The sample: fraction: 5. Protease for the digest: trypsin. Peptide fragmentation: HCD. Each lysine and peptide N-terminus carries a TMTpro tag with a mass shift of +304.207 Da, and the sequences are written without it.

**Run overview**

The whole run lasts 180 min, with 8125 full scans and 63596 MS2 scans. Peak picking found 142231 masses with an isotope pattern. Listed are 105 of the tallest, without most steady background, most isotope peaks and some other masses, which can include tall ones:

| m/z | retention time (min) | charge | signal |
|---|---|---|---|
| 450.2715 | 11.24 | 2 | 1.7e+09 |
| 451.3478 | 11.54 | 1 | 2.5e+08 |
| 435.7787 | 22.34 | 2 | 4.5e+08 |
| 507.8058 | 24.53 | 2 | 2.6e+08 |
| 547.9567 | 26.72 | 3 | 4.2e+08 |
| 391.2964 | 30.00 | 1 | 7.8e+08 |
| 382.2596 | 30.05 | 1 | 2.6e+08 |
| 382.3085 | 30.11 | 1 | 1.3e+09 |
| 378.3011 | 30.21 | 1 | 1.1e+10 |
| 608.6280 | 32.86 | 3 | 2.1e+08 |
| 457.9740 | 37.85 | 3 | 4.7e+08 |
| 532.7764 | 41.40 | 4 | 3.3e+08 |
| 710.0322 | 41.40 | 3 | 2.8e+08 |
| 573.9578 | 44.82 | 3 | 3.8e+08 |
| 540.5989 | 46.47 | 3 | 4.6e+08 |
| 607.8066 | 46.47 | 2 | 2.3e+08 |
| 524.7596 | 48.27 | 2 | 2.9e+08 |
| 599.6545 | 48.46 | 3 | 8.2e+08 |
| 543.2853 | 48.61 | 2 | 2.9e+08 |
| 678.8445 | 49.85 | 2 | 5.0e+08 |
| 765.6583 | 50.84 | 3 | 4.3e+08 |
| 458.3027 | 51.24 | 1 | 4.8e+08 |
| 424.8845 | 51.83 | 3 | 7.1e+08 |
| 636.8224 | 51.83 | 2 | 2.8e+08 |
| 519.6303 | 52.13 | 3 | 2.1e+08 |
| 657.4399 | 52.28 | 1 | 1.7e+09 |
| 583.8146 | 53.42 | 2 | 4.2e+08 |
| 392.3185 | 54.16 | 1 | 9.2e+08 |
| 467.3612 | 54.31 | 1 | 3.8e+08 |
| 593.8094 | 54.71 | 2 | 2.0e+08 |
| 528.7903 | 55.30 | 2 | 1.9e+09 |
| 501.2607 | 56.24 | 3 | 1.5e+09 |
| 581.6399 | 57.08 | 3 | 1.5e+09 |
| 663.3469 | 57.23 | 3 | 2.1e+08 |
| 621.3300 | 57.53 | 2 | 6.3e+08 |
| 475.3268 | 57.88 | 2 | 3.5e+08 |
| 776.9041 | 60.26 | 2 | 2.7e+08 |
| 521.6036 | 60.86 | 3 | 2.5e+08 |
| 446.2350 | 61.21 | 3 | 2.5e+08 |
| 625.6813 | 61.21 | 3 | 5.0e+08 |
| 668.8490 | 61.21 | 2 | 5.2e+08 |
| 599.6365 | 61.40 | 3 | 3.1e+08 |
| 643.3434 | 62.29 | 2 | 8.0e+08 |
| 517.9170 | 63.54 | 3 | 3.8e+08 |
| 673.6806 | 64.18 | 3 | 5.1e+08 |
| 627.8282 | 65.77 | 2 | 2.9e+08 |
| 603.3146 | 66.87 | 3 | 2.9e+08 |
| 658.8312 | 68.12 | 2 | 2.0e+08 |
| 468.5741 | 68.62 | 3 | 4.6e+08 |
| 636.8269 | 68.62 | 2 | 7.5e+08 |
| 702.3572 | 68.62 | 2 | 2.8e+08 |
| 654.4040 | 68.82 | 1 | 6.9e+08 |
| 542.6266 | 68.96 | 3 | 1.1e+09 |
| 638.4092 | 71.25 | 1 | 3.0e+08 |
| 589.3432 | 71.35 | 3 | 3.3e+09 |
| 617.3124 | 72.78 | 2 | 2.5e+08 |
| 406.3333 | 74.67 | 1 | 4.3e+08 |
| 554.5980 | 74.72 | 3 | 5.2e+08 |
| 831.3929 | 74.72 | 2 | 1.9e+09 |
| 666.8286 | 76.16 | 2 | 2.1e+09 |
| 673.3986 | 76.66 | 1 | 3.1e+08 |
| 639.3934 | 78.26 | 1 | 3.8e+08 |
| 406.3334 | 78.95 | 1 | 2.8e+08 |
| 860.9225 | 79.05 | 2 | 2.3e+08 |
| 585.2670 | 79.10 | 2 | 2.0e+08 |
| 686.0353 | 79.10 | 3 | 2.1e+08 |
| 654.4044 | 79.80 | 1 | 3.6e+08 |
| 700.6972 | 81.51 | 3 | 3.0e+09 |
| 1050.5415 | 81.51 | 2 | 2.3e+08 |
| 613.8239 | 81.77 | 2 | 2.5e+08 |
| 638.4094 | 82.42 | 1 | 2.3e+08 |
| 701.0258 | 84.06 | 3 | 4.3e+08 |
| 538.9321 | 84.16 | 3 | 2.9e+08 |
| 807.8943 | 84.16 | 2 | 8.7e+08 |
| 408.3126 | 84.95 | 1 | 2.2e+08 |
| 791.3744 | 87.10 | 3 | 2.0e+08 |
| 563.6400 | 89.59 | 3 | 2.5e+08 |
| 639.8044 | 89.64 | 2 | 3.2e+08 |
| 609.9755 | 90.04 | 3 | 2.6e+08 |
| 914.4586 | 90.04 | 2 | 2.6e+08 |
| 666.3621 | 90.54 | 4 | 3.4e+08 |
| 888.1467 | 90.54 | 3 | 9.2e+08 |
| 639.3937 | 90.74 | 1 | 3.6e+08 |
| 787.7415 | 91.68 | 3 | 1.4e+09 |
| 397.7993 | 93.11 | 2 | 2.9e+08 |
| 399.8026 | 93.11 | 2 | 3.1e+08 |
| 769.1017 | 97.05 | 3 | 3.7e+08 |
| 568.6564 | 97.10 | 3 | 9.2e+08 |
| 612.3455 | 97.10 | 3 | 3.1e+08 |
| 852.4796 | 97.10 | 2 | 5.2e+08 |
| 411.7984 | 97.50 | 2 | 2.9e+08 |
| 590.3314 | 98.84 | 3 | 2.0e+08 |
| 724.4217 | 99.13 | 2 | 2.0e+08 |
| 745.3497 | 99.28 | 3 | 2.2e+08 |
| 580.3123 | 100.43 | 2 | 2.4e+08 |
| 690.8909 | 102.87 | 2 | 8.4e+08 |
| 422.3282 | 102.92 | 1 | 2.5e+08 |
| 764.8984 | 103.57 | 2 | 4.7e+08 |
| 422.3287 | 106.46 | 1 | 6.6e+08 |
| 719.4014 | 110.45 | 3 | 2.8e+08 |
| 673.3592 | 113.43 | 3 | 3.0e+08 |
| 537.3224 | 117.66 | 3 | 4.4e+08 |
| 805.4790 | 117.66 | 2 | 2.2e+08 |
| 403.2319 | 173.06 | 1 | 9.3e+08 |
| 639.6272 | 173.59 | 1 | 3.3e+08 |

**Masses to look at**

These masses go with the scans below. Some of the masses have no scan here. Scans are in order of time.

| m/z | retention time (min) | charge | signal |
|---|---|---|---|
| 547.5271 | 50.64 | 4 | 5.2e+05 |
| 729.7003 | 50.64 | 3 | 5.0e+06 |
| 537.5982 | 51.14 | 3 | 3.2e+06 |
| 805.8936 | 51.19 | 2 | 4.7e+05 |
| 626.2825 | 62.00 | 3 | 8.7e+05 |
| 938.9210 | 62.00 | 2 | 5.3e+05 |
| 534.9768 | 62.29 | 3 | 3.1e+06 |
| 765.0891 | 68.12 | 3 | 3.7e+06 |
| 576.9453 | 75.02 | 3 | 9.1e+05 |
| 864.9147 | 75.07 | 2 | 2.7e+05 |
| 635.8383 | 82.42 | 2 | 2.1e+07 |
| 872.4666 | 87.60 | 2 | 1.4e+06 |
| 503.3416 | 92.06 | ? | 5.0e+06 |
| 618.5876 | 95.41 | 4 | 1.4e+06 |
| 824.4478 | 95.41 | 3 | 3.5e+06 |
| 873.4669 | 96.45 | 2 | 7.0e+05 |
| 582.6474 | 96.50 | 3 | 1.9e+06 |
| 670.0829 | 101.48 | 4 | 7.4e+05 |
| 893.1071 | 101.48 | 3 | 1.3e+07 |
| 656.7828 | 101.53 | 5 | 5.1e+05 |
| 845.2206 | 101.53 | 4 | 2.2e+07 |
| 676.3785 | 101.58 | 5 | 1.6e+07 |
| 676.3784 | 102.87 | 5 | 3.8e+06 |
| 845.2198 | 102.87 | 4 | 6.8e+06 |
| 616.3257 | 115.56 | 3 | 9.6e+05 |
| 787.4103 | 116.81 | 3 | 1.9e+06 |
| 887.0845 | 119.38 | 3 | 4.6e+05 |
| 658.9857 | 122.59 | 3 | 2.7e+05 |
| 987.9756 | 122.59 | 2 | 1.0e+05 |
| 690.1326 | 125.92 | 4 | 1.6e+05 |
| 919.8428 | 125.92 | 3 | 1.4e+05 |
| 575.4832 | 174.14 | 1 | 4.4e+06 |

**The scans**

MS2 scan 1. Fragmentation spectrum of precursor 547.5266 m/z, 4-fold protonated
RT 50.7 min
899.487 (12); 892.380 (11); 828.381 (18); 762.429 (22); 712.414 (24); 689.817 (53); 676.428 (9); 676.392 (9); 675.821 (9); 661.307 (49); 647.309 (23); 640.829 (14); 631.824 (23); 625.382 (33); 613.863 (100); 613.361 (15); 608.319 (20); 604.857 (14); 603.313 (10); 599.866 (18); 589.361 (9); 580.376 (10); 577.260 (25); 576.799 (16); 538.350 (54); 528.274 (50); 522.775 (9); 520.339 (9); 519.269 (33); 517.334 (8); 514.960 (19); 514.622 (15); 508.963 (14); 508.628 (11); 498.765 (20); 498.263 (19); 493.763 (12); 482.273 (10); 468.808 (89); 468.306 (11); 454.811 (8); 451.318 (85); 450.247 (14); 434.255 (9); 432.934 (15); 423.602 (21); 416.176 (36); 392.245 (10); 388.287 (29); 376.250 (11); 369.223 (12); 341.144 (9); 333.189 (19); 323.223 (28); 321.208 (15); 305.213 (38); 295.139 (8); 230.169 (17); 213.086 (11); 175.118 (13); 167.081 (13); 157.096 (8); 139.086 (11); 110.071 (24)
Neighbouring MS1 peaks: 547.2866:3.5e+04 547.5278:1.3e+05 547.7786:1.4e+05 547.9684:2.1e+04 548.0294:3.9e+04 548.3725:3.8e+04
Assignments:
451.318  y1
538.350  y2
625.382  y3
712.414  y4
376.250  b1
762.429  b5
899.487  b6
450.247  b6^2+
493.763  b7^2+
577.260  b8^2+
661.307  b10^2+
689.817  b11^2+
520.339  y2-H2O
528.274  b8-H3PO4^2+
576.799  b9-H3PO4^2+
640.829  b11-H3PO4^2+
110.071  immonium H
305.213  cleaved tag
Top candidate: AEGSLHSS(ph)PAGPSSSK
Posterior probability: 0.95

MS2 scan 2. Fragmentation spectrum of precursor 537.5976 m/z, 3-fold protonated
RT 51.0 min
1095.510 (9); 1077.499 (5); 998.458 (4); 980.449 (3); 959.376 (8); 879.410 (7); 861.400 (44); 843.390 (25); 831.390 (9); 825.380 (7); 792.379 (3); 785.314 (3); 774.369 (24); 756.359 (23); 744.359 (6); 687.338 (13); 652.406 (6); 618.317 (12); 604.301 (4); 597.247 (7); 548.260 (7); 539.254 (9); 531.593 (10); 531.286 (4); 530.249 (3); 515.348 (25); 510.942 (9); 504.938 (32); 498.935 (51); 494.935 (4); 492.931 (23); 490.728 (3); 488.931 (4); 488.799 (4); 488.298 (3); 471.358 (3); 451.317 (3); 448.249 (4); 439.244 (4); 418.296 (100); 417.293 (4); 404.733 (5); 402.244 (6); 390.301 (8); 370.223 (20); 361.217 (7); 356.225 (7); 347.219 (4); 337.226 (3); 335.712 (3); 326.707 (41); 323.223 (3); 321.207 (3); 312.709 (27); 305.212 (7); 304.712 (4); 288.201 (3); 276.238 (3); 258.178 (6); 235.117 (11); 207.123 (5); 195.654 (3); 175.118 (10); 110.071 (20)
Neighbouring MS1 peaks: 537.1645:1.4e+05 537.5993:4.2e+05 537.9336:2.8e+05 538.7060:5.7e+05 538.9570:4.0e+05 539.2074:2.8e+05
Assignments:
175.118  y1
288.201  y2
402.244  y3
531.286  y4
618.317  y5
785.314  y6
959.376  y8
597.247  y10^2+
418.296  b1
515.348  b2
652.406  b3
326.707  b3^2+
370.223  b4^2+
687.338  y6-H3PO4
774.369  y7-H3PO4
861.400  y8-H3PO4
998.458  y9-H3PO4
1095.510  y10-H3PO4
548.260  y10-H3PO4^2+
361.217  b4-H2O^2+
404.733  b5-H2O^2+
448.249  b6-H3PO4^2+
390.301  a1
504.938  prec-H3PO4^3+
531.593  prec-H2O^3+
207.123  int PH-CO
235.117  int PH
110.071  immonium H
305.212  cleaved tag
Top candidate: IPHSSS(ph)SENIR
Posterior probability: 0.90
Close rivals: IPHSS(ph)SSENIR - 0.05
Positional isomers that this scan does not fully resolve.

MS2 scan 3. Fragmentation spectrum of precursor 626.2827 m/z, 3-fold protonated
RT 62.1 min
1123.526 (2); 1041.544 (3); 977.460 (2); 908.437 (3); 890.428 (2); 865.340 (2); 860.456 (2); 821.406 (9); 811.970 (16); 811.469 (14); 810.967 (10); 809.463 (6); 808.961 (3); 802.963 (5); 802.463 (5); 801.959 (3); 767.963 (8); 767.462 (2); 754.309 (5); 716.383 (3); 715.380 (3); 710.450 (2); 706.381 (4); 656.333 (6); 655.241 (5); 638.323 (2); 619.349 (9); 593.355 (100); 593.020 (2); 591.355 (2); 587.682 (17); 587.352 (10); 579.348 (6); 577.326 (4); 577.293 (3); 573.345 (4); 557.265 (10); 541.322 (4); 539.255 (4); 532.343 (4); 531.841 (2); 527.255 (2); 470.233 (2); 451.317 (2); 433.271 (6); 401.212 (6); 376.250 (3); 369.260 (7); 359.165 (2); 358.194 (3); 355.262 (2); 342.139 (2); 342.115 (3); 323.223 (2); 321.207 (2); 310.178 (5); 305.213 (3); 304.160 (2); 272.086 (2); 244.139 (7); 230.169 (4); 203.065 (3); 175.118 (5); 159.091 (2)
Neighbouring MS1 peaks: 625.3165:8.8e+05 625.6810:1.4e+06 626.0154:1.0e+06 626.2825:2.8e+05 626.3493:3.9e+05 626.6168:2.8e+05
Assignments:
175.118  y1
304.160  y2
401.212  y3
655.241  y5
754.309  y6
376.250  b1
433.271  b2
619.349  b3
706.381  b4
821.406  b5
908.437  b6
1123.526  b8
470.233  y4-H3PO4
557.265  y5-H3PO4
656.333  y6-H3PO4
865.340  y7-NH3
890.428  b6-H2O
977.460  b7-H2O
591.355  a3
159.091  immonium W
305.213  cleaved tag
Top candidate: AGWSDSSQVSS(ph)PER
Posterior probability: 0.90
Close rivals: AGWSDSSQVS(ph)SPER - 0.05
Positional isomers that this scan does not fully resolve.

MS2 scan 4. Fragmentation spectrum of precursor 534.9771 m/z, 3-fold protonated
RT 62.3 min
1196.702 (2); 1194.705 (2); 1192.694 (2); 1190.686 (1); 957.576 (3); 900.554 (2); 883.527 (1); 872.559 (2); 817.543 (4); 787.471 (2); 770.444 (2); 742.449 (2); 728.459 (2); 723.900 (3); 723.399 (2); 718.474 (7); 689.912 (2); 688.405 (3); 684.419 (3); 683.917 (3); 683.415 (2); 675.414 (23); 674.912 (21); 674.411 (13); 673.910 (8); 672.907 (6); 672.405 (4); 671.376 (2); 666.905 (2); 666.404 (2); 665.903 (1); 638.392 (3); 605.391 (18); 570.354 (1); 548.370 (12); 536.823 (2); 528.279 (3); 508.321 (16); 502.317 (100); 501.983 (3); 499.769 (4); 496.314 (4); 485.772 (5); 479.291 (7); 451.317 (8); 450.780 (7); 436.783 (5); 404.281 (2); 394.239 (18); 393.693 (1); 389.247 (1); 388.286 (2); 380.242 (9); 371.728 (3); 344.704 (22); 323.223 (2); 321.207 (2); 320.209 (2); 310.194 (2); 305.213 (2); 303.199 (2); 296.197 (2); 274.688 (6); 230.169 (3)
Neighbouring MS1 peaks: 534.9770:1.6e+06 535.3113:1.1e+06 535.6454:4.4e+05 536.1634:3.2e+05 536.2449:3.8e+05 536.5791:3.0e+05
Assignments:
451.317  y1
548.370  y2
274.688  y2^2+
605.391  y3
303.199  y3^2+
718.474  y4
817.543  y5
310.194  b3^2+
393.693  b4^2+
499.769  b6^2+
528.279  b7^2+
688.405  b4-H3PO4
344.704  b4-H3PO4^2+
787.471  b5-H3PO4
394.239  b5-H3PO4^2+
900.554  b6-H3PO4
450.780  b6-H3PO4^2+
957.576  b7-H3PO4
479.291  b7-H3PO4^2+
502.317  prec-H3PO4^3+
305.213  cleaved tag
Top candidate: RSAS(ph)VLGPK
Posterior probability: 0.95

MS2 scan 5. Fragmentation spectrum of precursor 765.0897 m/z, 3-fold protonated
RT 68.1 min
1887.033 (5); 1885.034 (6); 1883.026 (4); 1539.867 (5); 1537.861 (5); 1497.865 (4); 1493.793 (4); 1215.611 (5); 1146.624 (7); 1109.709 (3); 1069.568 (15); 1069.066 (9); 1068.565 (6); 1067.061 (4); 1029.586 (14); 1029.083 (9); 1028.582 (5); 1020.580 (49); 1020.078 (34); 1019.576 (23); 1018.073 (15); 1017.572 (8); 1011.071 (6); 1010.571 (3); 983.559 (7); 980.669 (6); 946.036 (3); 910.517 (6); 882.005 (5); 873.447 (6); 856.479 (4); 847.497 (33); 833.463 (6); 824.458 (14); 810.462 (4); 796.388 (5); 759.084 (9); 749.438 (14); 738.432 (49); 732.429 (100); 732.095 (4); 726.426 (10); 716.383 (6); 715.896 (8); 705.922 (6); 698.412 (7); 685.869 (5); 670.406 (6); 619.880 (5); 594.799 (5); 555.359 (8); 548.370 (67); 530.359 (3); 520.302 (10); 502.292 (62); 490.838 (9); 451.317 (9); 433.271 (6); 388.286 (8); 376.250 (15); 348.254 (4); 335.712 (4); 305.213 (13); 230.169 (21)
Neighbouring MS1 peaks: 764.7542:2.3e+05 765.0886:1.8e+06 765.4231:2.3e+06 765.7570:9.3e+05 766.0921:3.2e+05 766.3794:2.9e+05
Assignments:
451.317  y1
548.370  y2
980.669  y3
490.838  y3^2+
1109.709  y4
555.359  y4^2+
619.880  y5^2+
670.406  y6^2+
705.922  y7^2+
1497.865  y8
749.438  y8^2+
847.497  y10^2+
376.250  b1
433.271  b2
796.388  b5
873.447  b11^2+
530.359  y2-H2O
882.005  y11-H3PO4^2+
910.517  y12-H3PO4^2+
502.292  b3-H3PO4
698.412  b5-H3PO4
856.479  b7-H3PO4
1215.611  b10-H3PO4
824.458  b11-H3PO4^2+
348.254  a1
732.429  prec-H3PO4^3+
759.084  prec-H2O^3+
305.213  cleaved tag
Top candidate: AGS(ph)PVSATEEKPK
Posterior probability: 0.99

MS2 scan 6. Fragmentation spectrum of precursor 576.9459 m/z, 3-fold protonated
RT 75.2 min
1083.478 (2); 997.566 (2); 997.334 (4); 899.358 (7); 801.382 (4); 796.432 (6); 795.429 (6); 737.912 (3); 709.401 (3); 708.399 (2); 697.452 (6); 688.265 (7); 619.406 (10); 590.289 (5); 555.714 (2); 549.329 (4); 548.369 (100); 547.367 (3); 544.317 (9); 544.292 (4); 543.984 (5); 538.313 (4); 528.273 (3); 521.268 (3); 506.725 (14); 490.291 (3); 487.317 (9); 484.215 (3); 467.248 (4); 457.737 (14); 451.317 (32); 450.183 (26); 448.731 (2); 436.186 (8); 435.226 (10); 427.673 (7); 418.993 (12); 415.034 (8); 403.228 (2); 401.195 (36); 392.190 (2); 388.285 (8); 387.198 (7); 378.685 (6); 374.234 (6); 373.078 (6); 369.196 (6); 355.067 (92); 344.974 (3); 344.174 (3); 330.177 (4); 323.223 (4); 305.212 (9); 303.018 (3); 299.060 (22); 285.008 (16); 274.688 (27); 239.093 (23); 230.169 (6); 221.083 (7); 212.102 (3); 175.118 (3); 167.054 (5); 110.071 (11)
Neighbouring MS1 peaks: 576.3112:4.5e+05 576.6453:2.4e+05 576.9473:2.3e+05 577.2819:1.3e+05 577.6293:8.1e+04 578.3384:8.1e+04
Assignments:
451.317  y1
548.369  y2
274.688  y2^2+
619.406  y3
997.334  b5
521.268  b2-H3PO4
688.265  b3-H3PO4
899.358  b5-H3PO4
1083.478  b7-H3PO4
305.212  cleaved tag
Top candidate: S(ph)M(ox)S(ph)PNLAPK
Posterior probability: 0.99

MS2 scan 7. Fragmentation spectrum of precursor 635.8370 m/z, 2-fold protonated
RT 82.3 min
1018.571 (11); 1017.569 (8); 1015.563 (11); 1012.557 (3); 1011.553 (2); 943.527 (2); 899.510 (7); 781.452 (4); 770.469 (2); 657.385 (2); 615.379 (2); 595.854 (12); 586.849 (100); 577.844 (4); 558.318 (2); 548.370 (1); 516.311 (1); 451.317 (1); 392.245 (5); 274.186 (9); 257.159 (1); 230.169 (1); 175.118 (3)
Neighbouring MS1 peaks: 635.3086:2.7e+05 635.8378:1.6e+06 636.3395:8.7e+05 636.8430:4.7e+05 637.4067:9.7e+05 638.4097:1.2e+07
Assignments:
175.118  y1
274.186  y2
516.311  y4
615.379  y5
392.245  b1
257.159  y2-NH3
781.452  y7-H3PO4
558.318  b3-H3PO4
657.385  b4-H3PO4
770.469  b5-H3PO4
899.510  b6-H3PO4
586.849  prec-H3PO4^2+
Top candidate: SPS(ph)VLEVR
Posterior probability: 0.90
Close rivals: S(ph)PSVLEVR - 0.05
Positional isomers that this scan does not fully resolve.

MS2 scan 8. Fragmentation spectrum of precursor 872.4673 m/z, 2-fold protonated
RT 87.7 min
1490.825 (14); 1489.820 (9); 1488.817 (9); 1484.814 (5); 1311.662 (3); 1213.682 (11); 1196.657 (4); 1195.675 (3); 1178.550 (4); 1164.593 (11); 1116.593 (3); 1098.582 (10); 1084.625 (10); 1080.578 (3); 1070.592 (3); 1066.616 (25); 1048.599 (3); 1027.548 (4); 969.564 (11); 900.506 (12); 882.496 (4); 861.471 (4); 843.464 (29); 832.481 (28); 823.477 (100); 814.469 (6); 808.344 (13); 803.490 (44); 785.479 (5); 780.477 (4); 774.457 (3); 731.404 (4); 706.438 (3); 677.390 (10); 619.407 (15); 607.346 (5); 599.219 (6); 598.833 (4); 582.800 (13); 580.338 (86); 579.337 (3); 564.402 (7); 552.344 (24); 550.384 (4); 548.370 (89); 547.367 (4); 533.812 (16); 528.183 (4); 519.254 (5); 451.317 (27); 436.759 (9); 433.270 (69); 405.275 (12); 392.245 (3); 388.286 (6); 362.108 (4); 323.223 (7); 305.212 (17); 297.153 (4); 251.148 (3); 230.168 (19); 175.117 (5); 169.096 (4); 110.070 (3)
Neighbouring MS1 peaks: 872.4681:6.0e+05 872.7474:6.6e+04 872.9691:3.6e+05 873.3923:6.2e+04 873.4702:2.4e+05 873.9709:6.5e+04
Assignments:
451.317  y1
548.370  y2
619.407  y3
706.438  y4
803.490  y5
1164.593  y8
582.800  y8^2+
1311.662  y9
433.270  b1
580.338  b2
677.390  b3
785.479  y5-H2O
436.759  y6-H3PO4^2+
969.564  y7-H3PO4
1066.616  y8-H3PO4
533.812  y8-H3PO4^2+
1213.682  y9-H3PO4
607.346  y9-H3PO4^2+
843.464  b5-H3PO4
1027.548  b7-H3PO4
1098.582  b8-H3PO4
1178.550  b8-H2O
405.275  a1
552.344  a2
823.477  prec-H3PO4^2+
169.096  int AP
362.108  int PPS(ph)
305.212  cleaved tag
Top candidate: QFPPS(ph)PSAPK
Posterior probability: 0.99

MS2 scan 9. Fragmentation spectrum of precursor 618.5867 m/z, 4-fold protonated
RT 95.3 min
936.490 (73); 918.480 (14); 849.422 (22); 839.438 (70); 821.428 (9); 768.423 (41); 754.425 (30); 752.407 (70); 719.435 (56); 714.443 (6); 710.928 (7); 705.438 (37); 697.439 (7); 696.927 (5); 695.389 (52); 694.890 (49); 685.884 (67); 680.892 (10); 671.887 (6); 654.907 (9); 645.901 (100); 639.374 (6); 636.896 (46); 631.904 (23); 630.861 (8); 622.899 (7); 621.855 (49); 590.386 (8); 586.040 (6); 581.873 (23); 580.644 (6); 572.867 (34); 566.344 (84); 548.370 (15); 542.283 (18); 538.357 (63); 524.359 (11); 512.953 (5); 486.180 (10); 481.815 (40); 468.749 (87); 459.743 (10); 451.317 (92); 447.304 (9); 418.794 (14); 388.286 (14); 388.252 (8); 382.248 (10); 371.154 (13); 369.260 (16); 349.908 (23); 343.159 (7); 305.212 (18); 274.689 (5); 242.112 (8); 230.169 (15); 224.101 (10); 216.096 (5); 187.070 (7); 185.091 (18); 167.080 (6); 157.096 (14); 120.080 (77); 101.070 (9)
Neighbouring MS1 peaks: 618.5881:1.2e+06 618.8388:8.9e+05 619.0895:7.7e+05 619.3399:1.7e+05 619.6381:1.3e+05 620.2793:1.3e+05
Assignments:
451.317  y1
566.344  y2
695.389  y3
752.407  y4
839.438  y5
936.490  y6
468.749  y6^2+
542.283  y7^2+
369.260  b1^2+
418.794  b2^2+
447.304  b3^2+
630.861  b6^2+
694.890  b7^2+
768.423  b8^2+
821.428  y5-H2O
918.480  y6-H2O
459.743  y6-H2O^2+
481.815  b4-H3PO4^2+
538.357  b5-H3PO4^2+
581.873  b6-H3PO4^2+
621.855  b6-H2O^2+
645.901  b7-H3PO4^2+
685.884  b7-H2O^2+
719.435  b8-H3PO4^2+
157.096  int VG
167.080  int PS-H2O
185.091  int PS
187.070  int GE
216.096  int SQ
224.101  int PSG-H2O
242.112  int PSG
371.154  int PSGE
486.180  int PSGED
101.070  immonium Q
120.080  immonium F
305.212  cleaved tag
Top candidate: KVGS(ph)LSQFPSGEDK
Posterior probability: 0.99

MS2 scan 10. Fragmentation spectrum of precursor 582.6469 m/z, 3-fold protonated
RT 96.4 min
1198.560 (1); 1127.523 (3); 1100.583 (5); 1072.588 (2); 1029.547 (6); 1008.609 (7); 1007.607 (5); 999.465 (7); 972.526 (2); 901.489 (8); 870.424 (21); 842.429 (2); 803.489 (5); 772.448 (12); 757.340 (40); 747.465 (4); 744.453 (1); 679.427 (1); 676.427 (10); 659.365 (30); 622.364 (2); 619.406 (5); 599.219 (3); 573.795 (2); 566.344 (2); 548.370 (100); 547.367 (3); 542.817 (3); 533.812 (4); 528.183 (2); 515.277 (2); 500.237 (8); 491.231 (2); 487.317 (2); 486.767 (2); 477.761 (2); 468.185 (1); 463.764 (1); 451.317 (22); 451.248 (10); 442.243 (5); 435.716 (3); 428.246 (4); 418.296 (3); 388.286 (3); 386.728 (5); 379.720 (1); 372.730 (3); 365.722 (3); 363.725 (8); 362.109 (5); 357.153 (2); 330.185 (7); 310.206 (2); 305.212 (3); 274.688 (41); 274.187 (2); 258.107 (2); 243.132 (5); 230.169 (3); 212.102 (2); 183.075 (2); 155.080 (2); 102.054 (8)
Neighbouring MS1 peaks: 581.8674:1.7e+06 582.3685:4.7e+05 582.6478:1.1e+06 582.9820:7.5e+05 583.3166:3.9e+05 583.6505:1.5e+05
Assignments:
451.317  y1
548.370  y2
274.688  y2^2+
619.406  y3
310.206  y3^2+
676.427  y4
747.465  y5
418.296  b1
757.340  b4
870.424  b5
999.465  b6
1127.523  b8
1198.560  b9
365.722  y5-NH3^2+
487.317  b2-H3PO4
659.365  b4-H3PO4
772.448  b5-H3PO4
901.489  b6-H3PO4
972.526  b7-H3PO4
1029.547  b8-H3PO4
1100.583  b9-H3PO4
842.429  a5
243.132  int LE
258.107  int EAG
102.054  immonium E
305.212  cleaved tag
Top candidate: LS(ph)GDLEAGAPK
Posterior probability: 0.98

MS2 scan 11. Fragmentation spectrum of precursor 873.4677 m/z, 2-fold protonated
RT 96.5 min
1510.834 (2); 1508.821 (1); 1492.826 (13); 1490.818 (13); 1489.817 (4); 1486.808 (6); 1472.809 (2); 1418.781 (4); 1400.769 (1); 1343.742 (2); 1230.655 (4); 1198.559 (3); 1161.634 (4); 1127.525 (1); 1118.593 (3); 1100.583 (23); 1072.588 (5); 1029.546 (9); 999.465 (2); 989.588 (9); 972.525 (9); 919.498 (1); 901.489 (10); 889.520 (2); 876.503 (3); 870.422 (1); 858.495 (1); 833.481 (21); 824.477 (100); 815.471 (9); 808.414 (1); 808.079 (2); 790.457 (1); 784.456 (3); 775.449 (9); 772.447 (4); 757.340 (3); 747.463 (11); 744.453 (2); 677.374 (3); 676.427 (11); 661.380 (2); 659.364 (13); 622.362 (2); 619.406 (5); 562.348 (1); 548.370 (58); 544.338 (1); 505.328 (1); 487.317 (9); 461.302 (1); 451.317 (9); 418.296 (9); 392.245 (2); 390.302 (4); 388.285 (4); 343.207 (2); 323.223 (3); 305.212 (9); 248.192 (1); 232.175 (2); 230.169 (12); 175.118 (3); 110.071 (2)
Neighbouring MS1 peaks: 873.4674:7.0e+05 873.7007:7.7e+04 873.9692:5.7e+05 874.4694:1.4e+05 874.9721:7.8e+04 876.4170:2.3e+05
The same neutral mass as scan 10, at another charge and at about the same time. The peaks in common include scan 10's b6, b8, b9, y1, y2, y3, y4 and y5.
Assignments:
451.317  y1
548.370  y2
619.406  y3
676.427  y4
747.463  y5
876.503  y6
989.588  y7
1161.634  y9
418.296  b1
757.340  b4
870.422  b5
999.465  b6
1127.525  b8
1198.559  b9
858.495  y6-H2O
1230.655  y10-H3PO4
487.317  b2-H3PO4
544.338  b3-H3PO4
659.364  b4-H3PO4
772.447  b5-H3PO4
901.489  b6-H3PO4
972.525  b7-H3PO4
1029.546  b8-H3PO4
1100.583  b9-H3PO4
390.302  a1
824.477  prec-H3PO4^2+
305.212  cleaved tag
Top candidate: LS(ph)GDLEAGAPK
Posterior probability: 0.95

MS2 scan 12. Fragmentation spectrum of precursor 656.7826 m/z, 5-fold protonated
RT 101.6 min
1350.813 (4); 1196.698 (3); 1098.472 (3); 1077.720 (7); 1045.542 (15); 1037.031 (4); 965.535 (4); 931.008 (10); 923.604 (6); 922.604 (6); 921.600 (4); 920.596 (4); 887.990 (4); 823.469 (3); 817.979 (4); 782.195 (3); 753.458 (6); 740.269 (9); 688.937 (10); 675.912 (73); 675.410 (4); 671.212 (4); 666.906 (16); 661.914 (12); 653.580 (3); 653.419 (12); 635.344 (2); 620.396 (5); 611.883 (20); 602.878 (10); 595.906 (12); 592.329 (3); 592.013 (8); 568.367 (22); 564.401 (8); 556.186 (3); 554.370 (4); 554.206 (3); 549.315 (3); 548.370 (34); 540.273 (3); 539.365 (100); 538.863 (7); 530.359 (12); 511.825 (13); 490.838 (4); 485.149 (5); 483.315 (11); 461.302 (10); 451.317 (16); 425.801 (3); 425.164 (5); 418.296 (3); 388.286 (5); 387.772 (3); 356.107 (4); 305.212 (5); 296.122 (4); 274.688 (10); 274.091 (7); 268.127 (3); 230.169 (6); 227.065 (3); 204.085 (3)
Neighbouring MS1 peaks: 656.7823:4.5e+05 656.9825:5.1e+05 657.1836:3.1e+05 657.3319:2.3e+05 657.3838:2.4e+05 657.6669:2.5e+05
Assignments:
451.317  y1
548.370  y2
274.688  y2^2+
490.838  y3^2+
1077.720  y4
539.365  y4^2+
595.906  y5^2+
653.419  y6^2+
688.937  y7^2+
753.458  y8^2+
817.979  y9^2+
418.296  b1
425.801  b2^2+
602.878  b6^2+
666.906  b7^2+
823.469  b10^2+
887.990  b11^2+
1045.542  b14^2+
530.359  y2-H2O
965.535  y12-H2O^2+
1037.031  b14-NH3^2+
268.127  int N(-nh3)GL
305.212  cleaved tag
Top candidate: LKN(-nh3)GLSQPSEEEADIPKPK
Posterior probability: 0.70
Close rivals: something else - 0.30

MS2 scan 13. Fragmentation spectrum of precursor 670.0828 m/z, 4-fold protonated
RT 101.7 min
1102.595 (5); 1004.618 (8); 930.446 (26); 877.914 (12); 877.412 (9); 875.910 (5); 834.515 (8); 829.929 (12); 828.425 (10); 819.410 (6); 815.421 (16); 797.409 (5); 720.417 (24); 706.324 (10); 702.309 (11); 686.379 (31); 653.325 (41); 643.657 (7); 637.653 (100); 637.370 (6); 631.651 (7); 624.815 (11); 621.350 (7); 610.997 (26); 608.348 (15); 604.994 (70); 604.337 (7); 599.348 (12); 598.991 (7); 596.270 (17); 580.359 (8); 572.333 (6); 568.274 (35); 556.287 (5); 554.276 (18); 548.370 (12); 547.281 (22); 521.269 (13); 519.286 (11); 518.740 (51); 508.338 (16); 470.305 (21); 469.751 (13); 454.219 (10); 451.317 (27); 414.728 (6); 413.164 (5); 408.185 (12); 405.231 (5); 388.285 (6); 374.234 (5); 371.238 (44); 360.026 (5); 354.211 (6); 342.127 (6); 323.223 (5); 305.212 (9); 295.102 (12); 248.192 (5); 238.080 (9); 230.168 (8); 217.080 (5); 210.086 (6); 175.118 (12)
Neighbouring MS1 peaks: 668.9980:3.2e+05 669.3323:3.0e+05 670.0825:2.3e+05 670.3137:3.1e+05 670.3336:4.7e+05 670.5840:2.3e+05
Assignments:
175.118  y1
371.238  y3
470.305  y4
599.348  y5
686.379  y6
815.421  y7
930.446  y8
454.219  b5^2+
518.740  b6^2+
568.274  b7^2+
624.815  b8^2+
653.325  b9^2+
354.211  y3-NH3
797.409  y7-H2O
405.231  b5-H3PO4^2+
469.751  b6-H3PO4^2+
519.286  b7-H3PO4^2+
604.337  b9-H3PO4^2+
305.212  cleaved tag
Top candidate: HS(ph)LGQEVIGIGGSQDESEVPVR
Posterior probability: 0.95

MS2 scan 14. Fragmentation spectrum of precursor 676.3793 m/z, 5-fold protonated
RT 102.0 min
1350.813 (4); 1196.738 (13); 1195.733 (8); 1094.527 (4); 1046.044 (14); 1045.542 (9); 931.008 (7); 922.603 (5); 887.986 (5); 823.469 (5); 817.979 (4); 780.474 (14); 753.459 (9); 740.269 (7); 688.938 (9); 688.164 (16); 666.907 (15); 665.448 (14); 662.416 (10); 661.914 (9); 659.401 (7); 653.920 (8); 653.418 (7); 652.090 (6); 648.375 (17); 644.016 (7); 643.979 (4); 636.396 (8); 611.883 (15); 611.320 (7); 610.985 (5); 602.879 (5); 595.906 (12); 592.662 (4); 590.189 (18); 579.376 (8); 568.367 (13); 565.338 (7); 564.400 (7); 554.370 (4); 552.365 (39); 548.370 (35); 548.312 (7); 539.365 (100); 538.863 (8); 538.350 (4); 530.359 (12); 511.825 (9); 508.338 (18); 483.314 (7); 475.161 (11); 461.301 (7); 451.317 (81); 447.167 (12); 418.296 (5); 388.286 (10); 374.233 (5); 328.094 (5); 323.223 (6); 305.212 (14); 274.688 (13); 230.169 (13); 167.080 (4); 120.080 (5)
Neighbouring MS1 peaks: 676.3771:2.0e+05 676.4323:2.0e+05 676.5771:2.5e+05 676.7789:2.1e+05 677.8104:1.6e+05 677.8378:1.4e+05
Assignments:
451.317  y1
548.370  y2
274.688  y2^2+
539.365  y4^2+
595.906  y5^2+
653.418  y6^2+
688.938  y7^2+
753.459  y8^2+
817.979  y9^2+
418.296  b1
483.314  b3^2+
511.825  b4^2+
568.367  b5^2+
1094.527  b14^2+
530.359  y2-H2O
602.879  b6-H3PO4^2+
666.907  b7-H3PO4^2+
823.469  b10-H3PO4^2+
887.986  b11-H3PO4^2+
1045.542  b14-H3PO4^2+
475.161  int SEEE
305.212  cleaved tag
653.920  y6^2+ isotope
1046.044  b14-H3PO4^2+ isotope
Top candidate: LKN(deam)GLS(ph)QPSEEEADIPKPK
Posterior probability: 0.90

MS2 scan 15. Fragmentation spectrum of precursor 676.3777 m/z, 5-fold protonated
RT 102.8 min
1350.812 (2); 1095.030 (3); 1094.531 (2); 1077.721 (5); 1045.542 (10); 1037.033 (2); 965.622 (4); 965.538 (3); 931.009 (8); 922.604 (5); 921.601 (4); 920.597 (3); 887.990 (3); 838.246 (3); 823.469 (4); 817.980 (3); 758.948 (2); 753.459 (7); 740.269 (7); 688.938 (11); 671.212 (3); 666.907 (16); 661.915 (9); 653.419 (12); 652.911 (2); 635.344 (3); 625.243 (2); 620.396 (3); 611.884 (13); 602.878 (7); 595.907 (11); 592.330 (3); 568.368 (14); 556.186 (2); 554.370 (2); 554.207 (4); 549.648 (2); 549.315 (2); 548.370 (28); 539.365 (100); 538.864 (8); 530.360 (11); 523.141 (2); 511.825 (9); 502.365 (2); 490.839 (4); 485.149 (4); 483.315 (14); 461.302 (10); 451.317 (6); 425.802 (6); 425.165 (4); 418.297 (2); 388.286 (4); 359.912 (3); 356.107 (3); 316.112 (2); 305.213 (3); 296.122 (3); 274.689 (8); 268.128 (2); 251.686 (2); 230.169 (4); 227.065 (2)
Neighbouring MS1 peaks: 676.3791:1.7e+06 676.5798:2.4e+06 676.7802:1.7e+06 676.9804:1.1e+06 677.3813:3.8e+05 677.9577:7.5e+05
Same precursor as scan 14. A modification may sit on another residue here, which would move the fragments between the two sites. The peaks in common include that scan's y2, y2^2+, y4^2+, y5^2+, y6^2+, y7^2+, y8^2+ and y9^2+.
Assignments:
451.317  y1
548.370  y2
274.689  y2^2+
490.839  y3^2+
1077.721  y4
539.365  y4^2+
359.912  y4^3+
595.907  y5^2+
653.419  y6^2+
688.938  y7^2+
753.459  y8^2+
817.980  y9^2+
418.297  b1
425.802  b2^2+
965.622  b3
483.315  b3^2+
511.825  b4^2+
568.368  b5^2+
611.884  b6^2+
1350.812  b7
1094.531  b14^2+
530.360  y2-H2O
965.538  y12-H3PO4^2+
602.878  b6-H2O^2+
666.907  b7-H2O^2+
758.948  b9-H3PO4^2+
823.469  b10-H3PO4^2+
887.990  b11-H3PO4^2+
1045.542  b14-H3PO4^2+
316.112  int EAD
523.141  int PS(ph)EE
305.213  cleaved tag
1095.030  b14^2+ isotope
Top candidate: LKN(deam)GLSQPS(ph)EEEADIPKPK
Posterior probability: 0.90

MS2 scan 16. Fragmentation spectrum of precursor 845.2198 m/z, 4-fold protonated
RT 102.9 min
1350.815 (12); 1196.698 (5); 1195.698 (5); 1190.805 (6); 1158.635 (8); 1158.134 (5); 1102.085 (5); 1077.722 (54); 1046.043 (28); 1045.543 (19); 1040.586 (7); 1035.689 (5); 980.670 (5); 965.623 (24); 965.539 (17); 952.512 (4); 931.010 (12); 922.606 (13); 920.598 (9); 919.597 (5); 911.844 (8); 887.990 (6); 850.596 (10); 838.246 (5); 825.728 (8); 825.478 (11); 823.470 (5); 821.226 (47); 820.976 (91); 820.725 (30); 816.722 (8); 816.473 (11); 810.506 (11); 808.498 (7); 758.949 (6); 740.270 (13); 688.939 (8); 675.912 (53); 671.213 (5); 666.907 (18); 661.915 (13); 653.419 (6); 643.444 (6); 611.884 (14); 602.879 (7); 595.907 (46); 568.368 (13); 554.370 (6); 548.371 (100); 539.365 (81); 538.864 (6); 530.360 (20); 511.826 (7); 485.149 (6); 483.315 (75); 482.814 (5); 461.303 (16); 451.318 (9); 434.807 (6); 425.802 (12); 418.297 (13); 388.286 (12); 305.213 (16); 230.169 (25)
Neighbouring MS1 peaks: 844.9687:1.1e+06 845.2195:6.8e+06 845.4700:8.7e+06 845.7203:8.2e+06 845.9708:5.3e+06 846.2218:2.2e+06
Same neutral mass as scan 15, at another charge and at about the same time. A modification may sit on another residue here, which would move the fragments between the two sites. Recurring here: scan 15's b5^2+, y1, y2, y4, y4^2+, y5^2+, y6^2+ and y7^2+.
Assignments:
451.318  y1
548.371  y2
980.670  y3
1077.722  y4
539.365  y4^2+
1190.805  y5
595.907  y5^2+
653.419  y6^2+
688.939  y7^2+
418.297  b1
850.596  b2
425.802  b2^2+
965.623  b3
483.315  b3^2+
511.826  b4^2+
568.368  b5^2+
530.360  y2-H2O
965.539  y12-H2O^2+
1158.134  y16-H3PO4^2+
602.879  b6-H3PO4^2+
666.907  b7-H3PO4^2+
758.949  b9-H3PO4^2+
823.470  b10-H3PO4^2+
887.990  b11-H3PO4^2+
952.512  b12-H3PO4^2+
1045.543  b14-H3PO4^2+
1102.085  b15-H3PO4^2+
820.725  prec-H3PO4^4+
643.444  int IPK
305.213  cleaved tag
820.976  prec-H3PO4^4+ isotope
821.226  prec-H3PO4^4+ 2nd isotope
1046.043  b14-H3PO4^2+ isotope
1158.635  y16-H3PO4^2+ isotope
Top candidate: LKN(deam)GLS(ph)QPSEEEADIPKPK
Posterior probability: 0.90

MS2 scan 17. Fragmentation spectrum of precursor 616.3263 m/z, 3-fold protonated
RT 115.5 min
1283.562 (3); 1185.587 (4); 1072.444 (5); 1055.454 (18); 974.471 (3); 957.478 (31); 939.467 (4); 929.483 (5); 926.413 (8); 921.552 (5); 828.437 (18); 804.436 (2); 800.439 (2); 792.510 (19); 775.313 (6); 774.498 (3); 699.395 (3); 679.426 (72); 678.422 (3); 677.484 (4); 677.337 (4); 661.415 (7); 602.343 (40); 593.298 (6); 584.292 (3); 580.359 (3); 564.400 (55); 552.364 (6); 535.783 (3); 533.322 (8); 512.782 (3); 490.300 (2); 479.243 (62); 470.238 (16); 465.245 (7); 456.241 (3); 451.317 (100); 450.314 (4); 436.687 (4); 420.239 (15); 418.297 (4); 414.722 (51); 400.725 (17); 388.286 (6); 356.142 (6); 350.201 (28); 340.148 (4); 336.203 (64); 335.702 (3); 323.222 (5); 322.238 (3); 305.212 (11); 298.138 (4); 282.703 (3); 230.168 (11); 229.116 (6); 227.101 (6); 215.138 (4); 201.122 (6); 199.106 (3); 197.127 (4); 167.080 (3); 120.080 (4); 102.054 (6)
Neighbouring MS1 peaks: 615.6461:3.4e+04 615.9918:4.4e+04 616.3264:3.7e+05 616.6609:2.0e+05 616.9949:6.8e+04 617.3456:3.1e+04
Assignments:
451.317  y1
564.400  y2
282.703  y2^2+
679.426  y3
792.510  y4
921.552  y5
420.239  b1
533.322  b2
926.413  b5
1055.454  b6
1283.562  b8
661.415  y3-H2O
774.498  y4-H2O
602.343  b3-H3PO4
699.395  b4-H3PO4
828.437  b5-H3PO4
957.478  b6-H3PO4
1185.587  b8-H3PO4
199.106  int PE-CO
201.122  int ID-CO
227.101  int PE
229.116  int ID
356.142  int PEE
102.054  immonium E
305.212  cleaved tag
Top candidate: DIS(ph)PEEIDLK
Posterior probability: 0.99

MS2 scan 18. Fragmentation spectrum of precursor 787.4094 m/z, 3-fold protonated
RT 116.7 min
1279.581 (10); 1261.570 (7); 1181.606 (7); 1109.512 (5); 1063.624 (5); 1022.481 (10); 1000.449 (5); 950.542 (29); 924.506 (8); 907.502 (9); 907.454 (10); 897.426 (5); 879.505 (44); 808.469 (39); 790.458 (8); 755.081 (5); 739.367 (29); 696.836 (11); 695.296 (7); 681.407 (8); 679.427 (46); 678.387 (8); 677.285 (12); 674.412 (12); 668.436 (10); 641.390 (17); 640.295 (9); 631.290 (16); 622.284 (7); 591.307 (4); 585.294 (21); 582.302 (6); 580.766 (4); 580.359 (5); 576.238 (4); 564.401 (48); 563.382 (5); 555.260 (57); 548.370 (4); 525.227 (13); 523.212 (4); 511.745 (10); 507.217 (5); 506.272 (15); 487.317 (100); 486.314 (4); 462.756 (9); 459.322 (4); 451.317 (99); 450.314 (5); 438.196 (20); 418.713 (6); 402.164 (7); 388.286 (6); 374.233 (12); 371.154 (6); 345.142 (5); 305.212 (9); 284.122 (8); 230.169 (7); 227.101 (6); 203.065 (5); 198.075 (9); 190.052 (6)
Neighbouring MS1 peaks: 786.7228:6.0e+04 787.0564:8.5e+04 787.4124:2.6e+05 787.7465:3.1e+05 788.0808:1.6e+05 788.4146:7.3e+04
Assignments:
451.317  y1
564.401  y2
679.427  y3
808.469  y4
879.505  y5
950.542  y6
1063.624  y7
585.294  b2
739.367  b4
907.454  b6
1022.481  b7
1109.512  b8
790.458  y4-H2O
487.317  b2-H3PO4
641.390  b4-H3PO4
924.506  b7-H3PO4
1279.581  b10-H2O
203.065  int DS
284.122  int PAD
371.154  int PADS
438.196  int PGPAD
525.227  int PGPADS
305.212  cleaved tag
Top candidate: S(ph)IPGPADSSTLAAEDLK
Posterior probability: 0.99

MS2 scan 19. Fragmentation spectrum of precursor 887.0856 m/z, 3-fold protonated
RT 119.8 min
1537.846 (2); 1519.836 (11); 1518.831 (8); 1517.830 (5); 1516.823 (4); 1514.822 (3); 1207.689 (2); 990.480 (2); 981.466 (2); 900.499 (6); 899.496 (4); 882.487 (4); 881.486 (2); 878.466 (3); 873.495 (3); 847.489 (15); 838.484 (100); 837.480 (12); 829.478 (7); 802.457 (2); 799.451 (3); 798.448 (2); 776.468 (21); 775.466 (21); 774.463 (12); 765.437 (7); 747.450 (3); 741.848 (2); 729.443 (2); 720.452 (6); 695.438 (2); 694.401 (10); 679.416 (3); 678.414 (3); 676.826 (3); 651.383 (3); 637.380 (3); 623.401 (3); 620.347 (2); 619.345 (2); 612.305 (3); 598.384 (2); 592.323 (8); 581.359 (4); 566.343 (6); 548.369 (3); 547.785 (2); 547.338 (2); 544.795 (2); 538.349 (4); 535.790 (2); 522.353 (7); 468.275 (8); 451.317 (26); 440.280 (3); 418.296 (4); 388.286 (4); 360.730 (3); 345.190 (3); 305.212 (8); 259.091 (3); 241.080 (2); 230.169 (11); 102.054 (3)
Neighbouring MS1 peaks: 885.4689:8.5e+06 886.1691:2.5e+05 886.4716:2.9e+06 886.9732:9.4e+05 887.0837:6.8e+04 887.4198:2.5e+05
Assignments:
451.317  y1
566.343  y2
637.380  y3
694.401  y4
765.437  y5
418.296  b1
547.338  b2
747.450  b4
620.347  y3-NH3
729.443  b4-H2O
102.054  immonium E
305.212  cleaved tag
Top candidate: LESLYS(ph)DEEEESVAGADK
Posterior probability: 0.60
Close rivals: LES(ph)LYSDEEEESVAGADK - 0.20; LESLY(ph)SDEEEESVAGADK - 0.05
Positional isomers that this scan does not fully resolve.

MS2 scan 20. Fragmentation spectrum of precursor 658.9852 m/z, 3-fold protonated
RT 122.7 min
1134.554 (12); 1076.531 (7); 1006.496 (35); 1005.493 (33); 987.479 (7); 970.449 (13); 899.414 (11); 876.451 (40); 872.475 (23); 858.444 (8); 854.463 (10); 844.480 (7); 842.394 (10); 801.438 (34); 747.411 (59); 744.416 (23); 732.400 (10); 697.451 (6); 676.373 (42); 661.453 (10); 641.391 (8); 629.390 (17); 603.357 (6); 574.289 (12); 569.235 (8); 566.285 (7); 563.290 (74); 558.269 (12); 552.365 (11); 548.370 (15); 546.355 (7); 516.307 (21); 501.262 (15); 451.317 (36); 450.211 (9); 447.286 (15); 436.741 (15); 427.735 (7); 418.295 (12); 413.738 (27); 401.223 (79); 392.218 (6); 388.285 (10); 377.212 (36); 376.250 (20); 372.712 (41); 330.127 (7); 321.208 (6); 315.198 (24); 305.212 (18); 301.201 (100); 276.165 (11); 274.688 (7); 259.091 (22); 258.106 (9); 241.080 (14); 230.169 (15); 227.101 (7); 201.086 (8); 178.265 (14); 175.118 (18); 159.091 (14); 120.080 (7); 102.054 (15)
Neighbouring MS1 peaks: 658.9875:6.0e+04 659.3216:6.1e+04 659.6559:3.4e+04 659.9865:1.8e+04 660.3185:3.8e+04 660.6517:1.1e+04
Assignments:
175.118  y1
276.165  y2
377.212  y3
563.290  y4
676.373  y5
747.411  y6
876.451  y7
1005.493  y8
1076.531  y9
376.250  b1
447.286  b2
842.394  b5
899.414  b6
970.449  b7
858.444  y7-H2O
987.479  y8-H2O
558.269  y10-H2O^2+
516.307  b3-H3PO4
629.390  b4-H3PO4
744.416  b5-H3PO4
801.438  b6-H3PO4
872.475  b7-H3PO4
201.086  int AE
241.080  int EE-H2O
258.106  int GAE
259.091  int EE
330.127  int AEE
102.054  immonium E
159.091  immonium W
305.212  cleaved tag
1006.496  y8 isotope
Top candidate: AAS(ph)LDGAEEALWTTR
Posterior probability: 0.98

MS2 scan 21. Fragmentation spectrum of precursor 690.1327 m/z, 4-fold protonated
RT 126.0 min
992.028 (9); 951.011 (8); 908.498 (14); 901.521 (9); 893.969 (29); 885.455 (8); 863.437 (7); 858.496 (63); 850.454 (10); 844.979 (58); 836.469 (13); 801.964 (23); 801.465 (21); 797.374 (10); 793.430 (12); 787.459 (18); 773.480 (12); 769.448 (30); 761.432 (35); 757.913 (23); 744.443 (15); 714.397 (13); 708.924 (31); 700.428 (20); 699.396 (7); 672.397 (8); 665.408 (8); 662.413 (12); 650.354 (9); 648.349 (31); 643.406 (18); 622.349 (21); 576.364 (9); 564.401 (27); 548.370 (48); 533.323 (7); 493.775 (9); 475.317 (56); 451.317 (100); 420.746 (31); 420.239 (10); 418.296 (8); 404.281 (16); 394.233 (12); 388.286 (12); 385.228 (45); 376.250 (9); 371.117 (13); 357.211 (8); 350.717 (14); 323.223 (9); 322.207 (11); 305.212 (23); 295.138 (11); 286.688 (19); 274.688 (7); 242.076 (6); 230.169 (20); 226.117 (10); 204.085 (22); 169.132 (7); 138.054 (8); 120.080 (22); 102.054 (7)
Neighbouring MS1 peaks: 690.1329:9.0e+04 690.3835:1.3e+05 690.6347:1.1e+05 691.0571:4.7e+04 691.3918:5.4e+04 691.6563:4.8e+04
Assignments:
451.317  y1
564.401  y2
714.397  y9^2+
757.913  y10^2+
793.430  y11^2+
850.454  y12^2+
893.969  y13^2+
404.281  b1
475.317  b2
643.406  b4
700.428  b5
787.459  b6
858.496  b7
665.408  y9-H3PO4^2+
708.924  y10-H3PO4^2+
744.443  y11-H3PO4^2+
801.465  y12-H3PO4^2+
844.979  y13-H3PO4^2+
885.455  y13-NH3^2+
901.521  y14-H3PO4^2+
769.448  b6-H2O
992.028  b18-H3PO4^2+
226.117  int PAG
102.054  immonium E
305.212  cleaved tag
801.964  y12-H3PO4^2+ isotope
Top candidate: VAPAGSAISNASGERLS(ph)QLLK
Posterior probability: 0.90

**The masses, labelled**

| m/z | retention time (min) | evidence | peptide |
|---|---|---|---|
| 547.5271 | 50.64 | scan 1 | AEGSLHSS(ph)PAGPSSSK |
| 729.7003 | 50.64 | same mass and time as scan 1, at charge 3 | AEGSLHSS(ph)PAGPSSSK |
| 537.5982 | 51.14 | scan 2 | IPHSSS(ph)SENIR (site uncertain) |
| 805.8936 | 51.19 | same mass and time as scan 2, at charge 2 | IPHSSS(ph)SENIR (site uncertain) |
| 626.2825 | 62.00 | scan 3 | AGWSDSSQVSS(ph)PER (site uncertain) |
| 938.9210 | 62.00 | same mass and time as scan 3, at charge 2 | AGWSDSSQVSS(ph)PER (site uncertain) |
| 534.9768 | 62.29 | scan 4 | RSAS(ph)VLGPK |
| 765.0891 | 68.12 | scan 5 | AGS(ph)PVSATEEKPK |
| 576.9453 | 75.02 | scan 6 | S(ph)M(ox)S(ph)PNLAPK |
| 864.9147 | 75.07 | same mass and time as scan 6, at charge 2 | S(ph)M(ox)S(ph)PNLAPK |
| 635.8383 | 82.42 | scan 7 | SPS(ph)VLEVR (site uncertain) |
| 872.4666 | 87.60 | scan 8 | QFPPS(ph)PSAPK |
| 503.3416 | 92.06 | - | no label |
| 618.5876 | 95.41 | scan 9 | KVGS(ph)LSQFPSGEDK |
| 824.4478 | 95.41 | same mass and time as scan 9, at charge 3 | KVGS(ph)LSQFPSGEDK |
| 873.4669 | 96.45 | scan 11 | LS(ph)GDLEAGAPK |
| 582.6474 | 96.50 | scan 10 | LS(ph)GDLEAGAPK |
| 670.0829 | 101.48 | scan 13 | HS(ph)LGQEVIGIGGSQDESEVPVR |
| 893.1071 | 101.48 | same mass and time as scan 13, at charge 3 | HS(ph)LGQEVIGIGGSQDESEVPVR |
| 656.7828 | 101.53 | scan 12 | LKN(-nh3)GLSQPSEEEADIPKPK (uncertain) |
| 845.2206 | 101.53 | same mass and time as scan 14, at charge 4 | LKN(deam)GLS(ph)QPSEEEADIPKPK |
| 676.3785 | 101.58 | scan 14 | LKN(deam)GLS(ph)QPSEEEADIPKPK |
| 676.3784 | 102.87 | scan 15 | LKN(deam)GLSQPS(ph)EEEADIPKPK |
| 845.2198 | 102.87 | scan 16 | LKN(deam)GLS(ph)QPSEEEADIPKPK |
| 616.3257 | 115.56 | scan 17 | DIS(ph)PEEIDLK |
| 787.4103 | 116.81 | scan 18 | S(ph)IPGPADSSTLAAEDLK |
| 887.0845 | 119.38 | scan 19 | LESLYS(ph)DEEEESVAGADK (site uncertain) |
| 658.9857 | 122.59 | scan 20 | AAS(ph)LDGAEEALWTTR |
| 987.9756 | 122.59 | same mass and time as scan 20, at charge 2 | AAS(ph)LDGAEEALWTTR |
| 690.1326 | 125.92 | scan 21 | VAPAGSAISNASGERLS(ph)QLLK |
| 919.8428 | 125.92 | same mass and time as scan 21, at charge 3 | VAPAGSAISNASGERLS(ph)QLLK |
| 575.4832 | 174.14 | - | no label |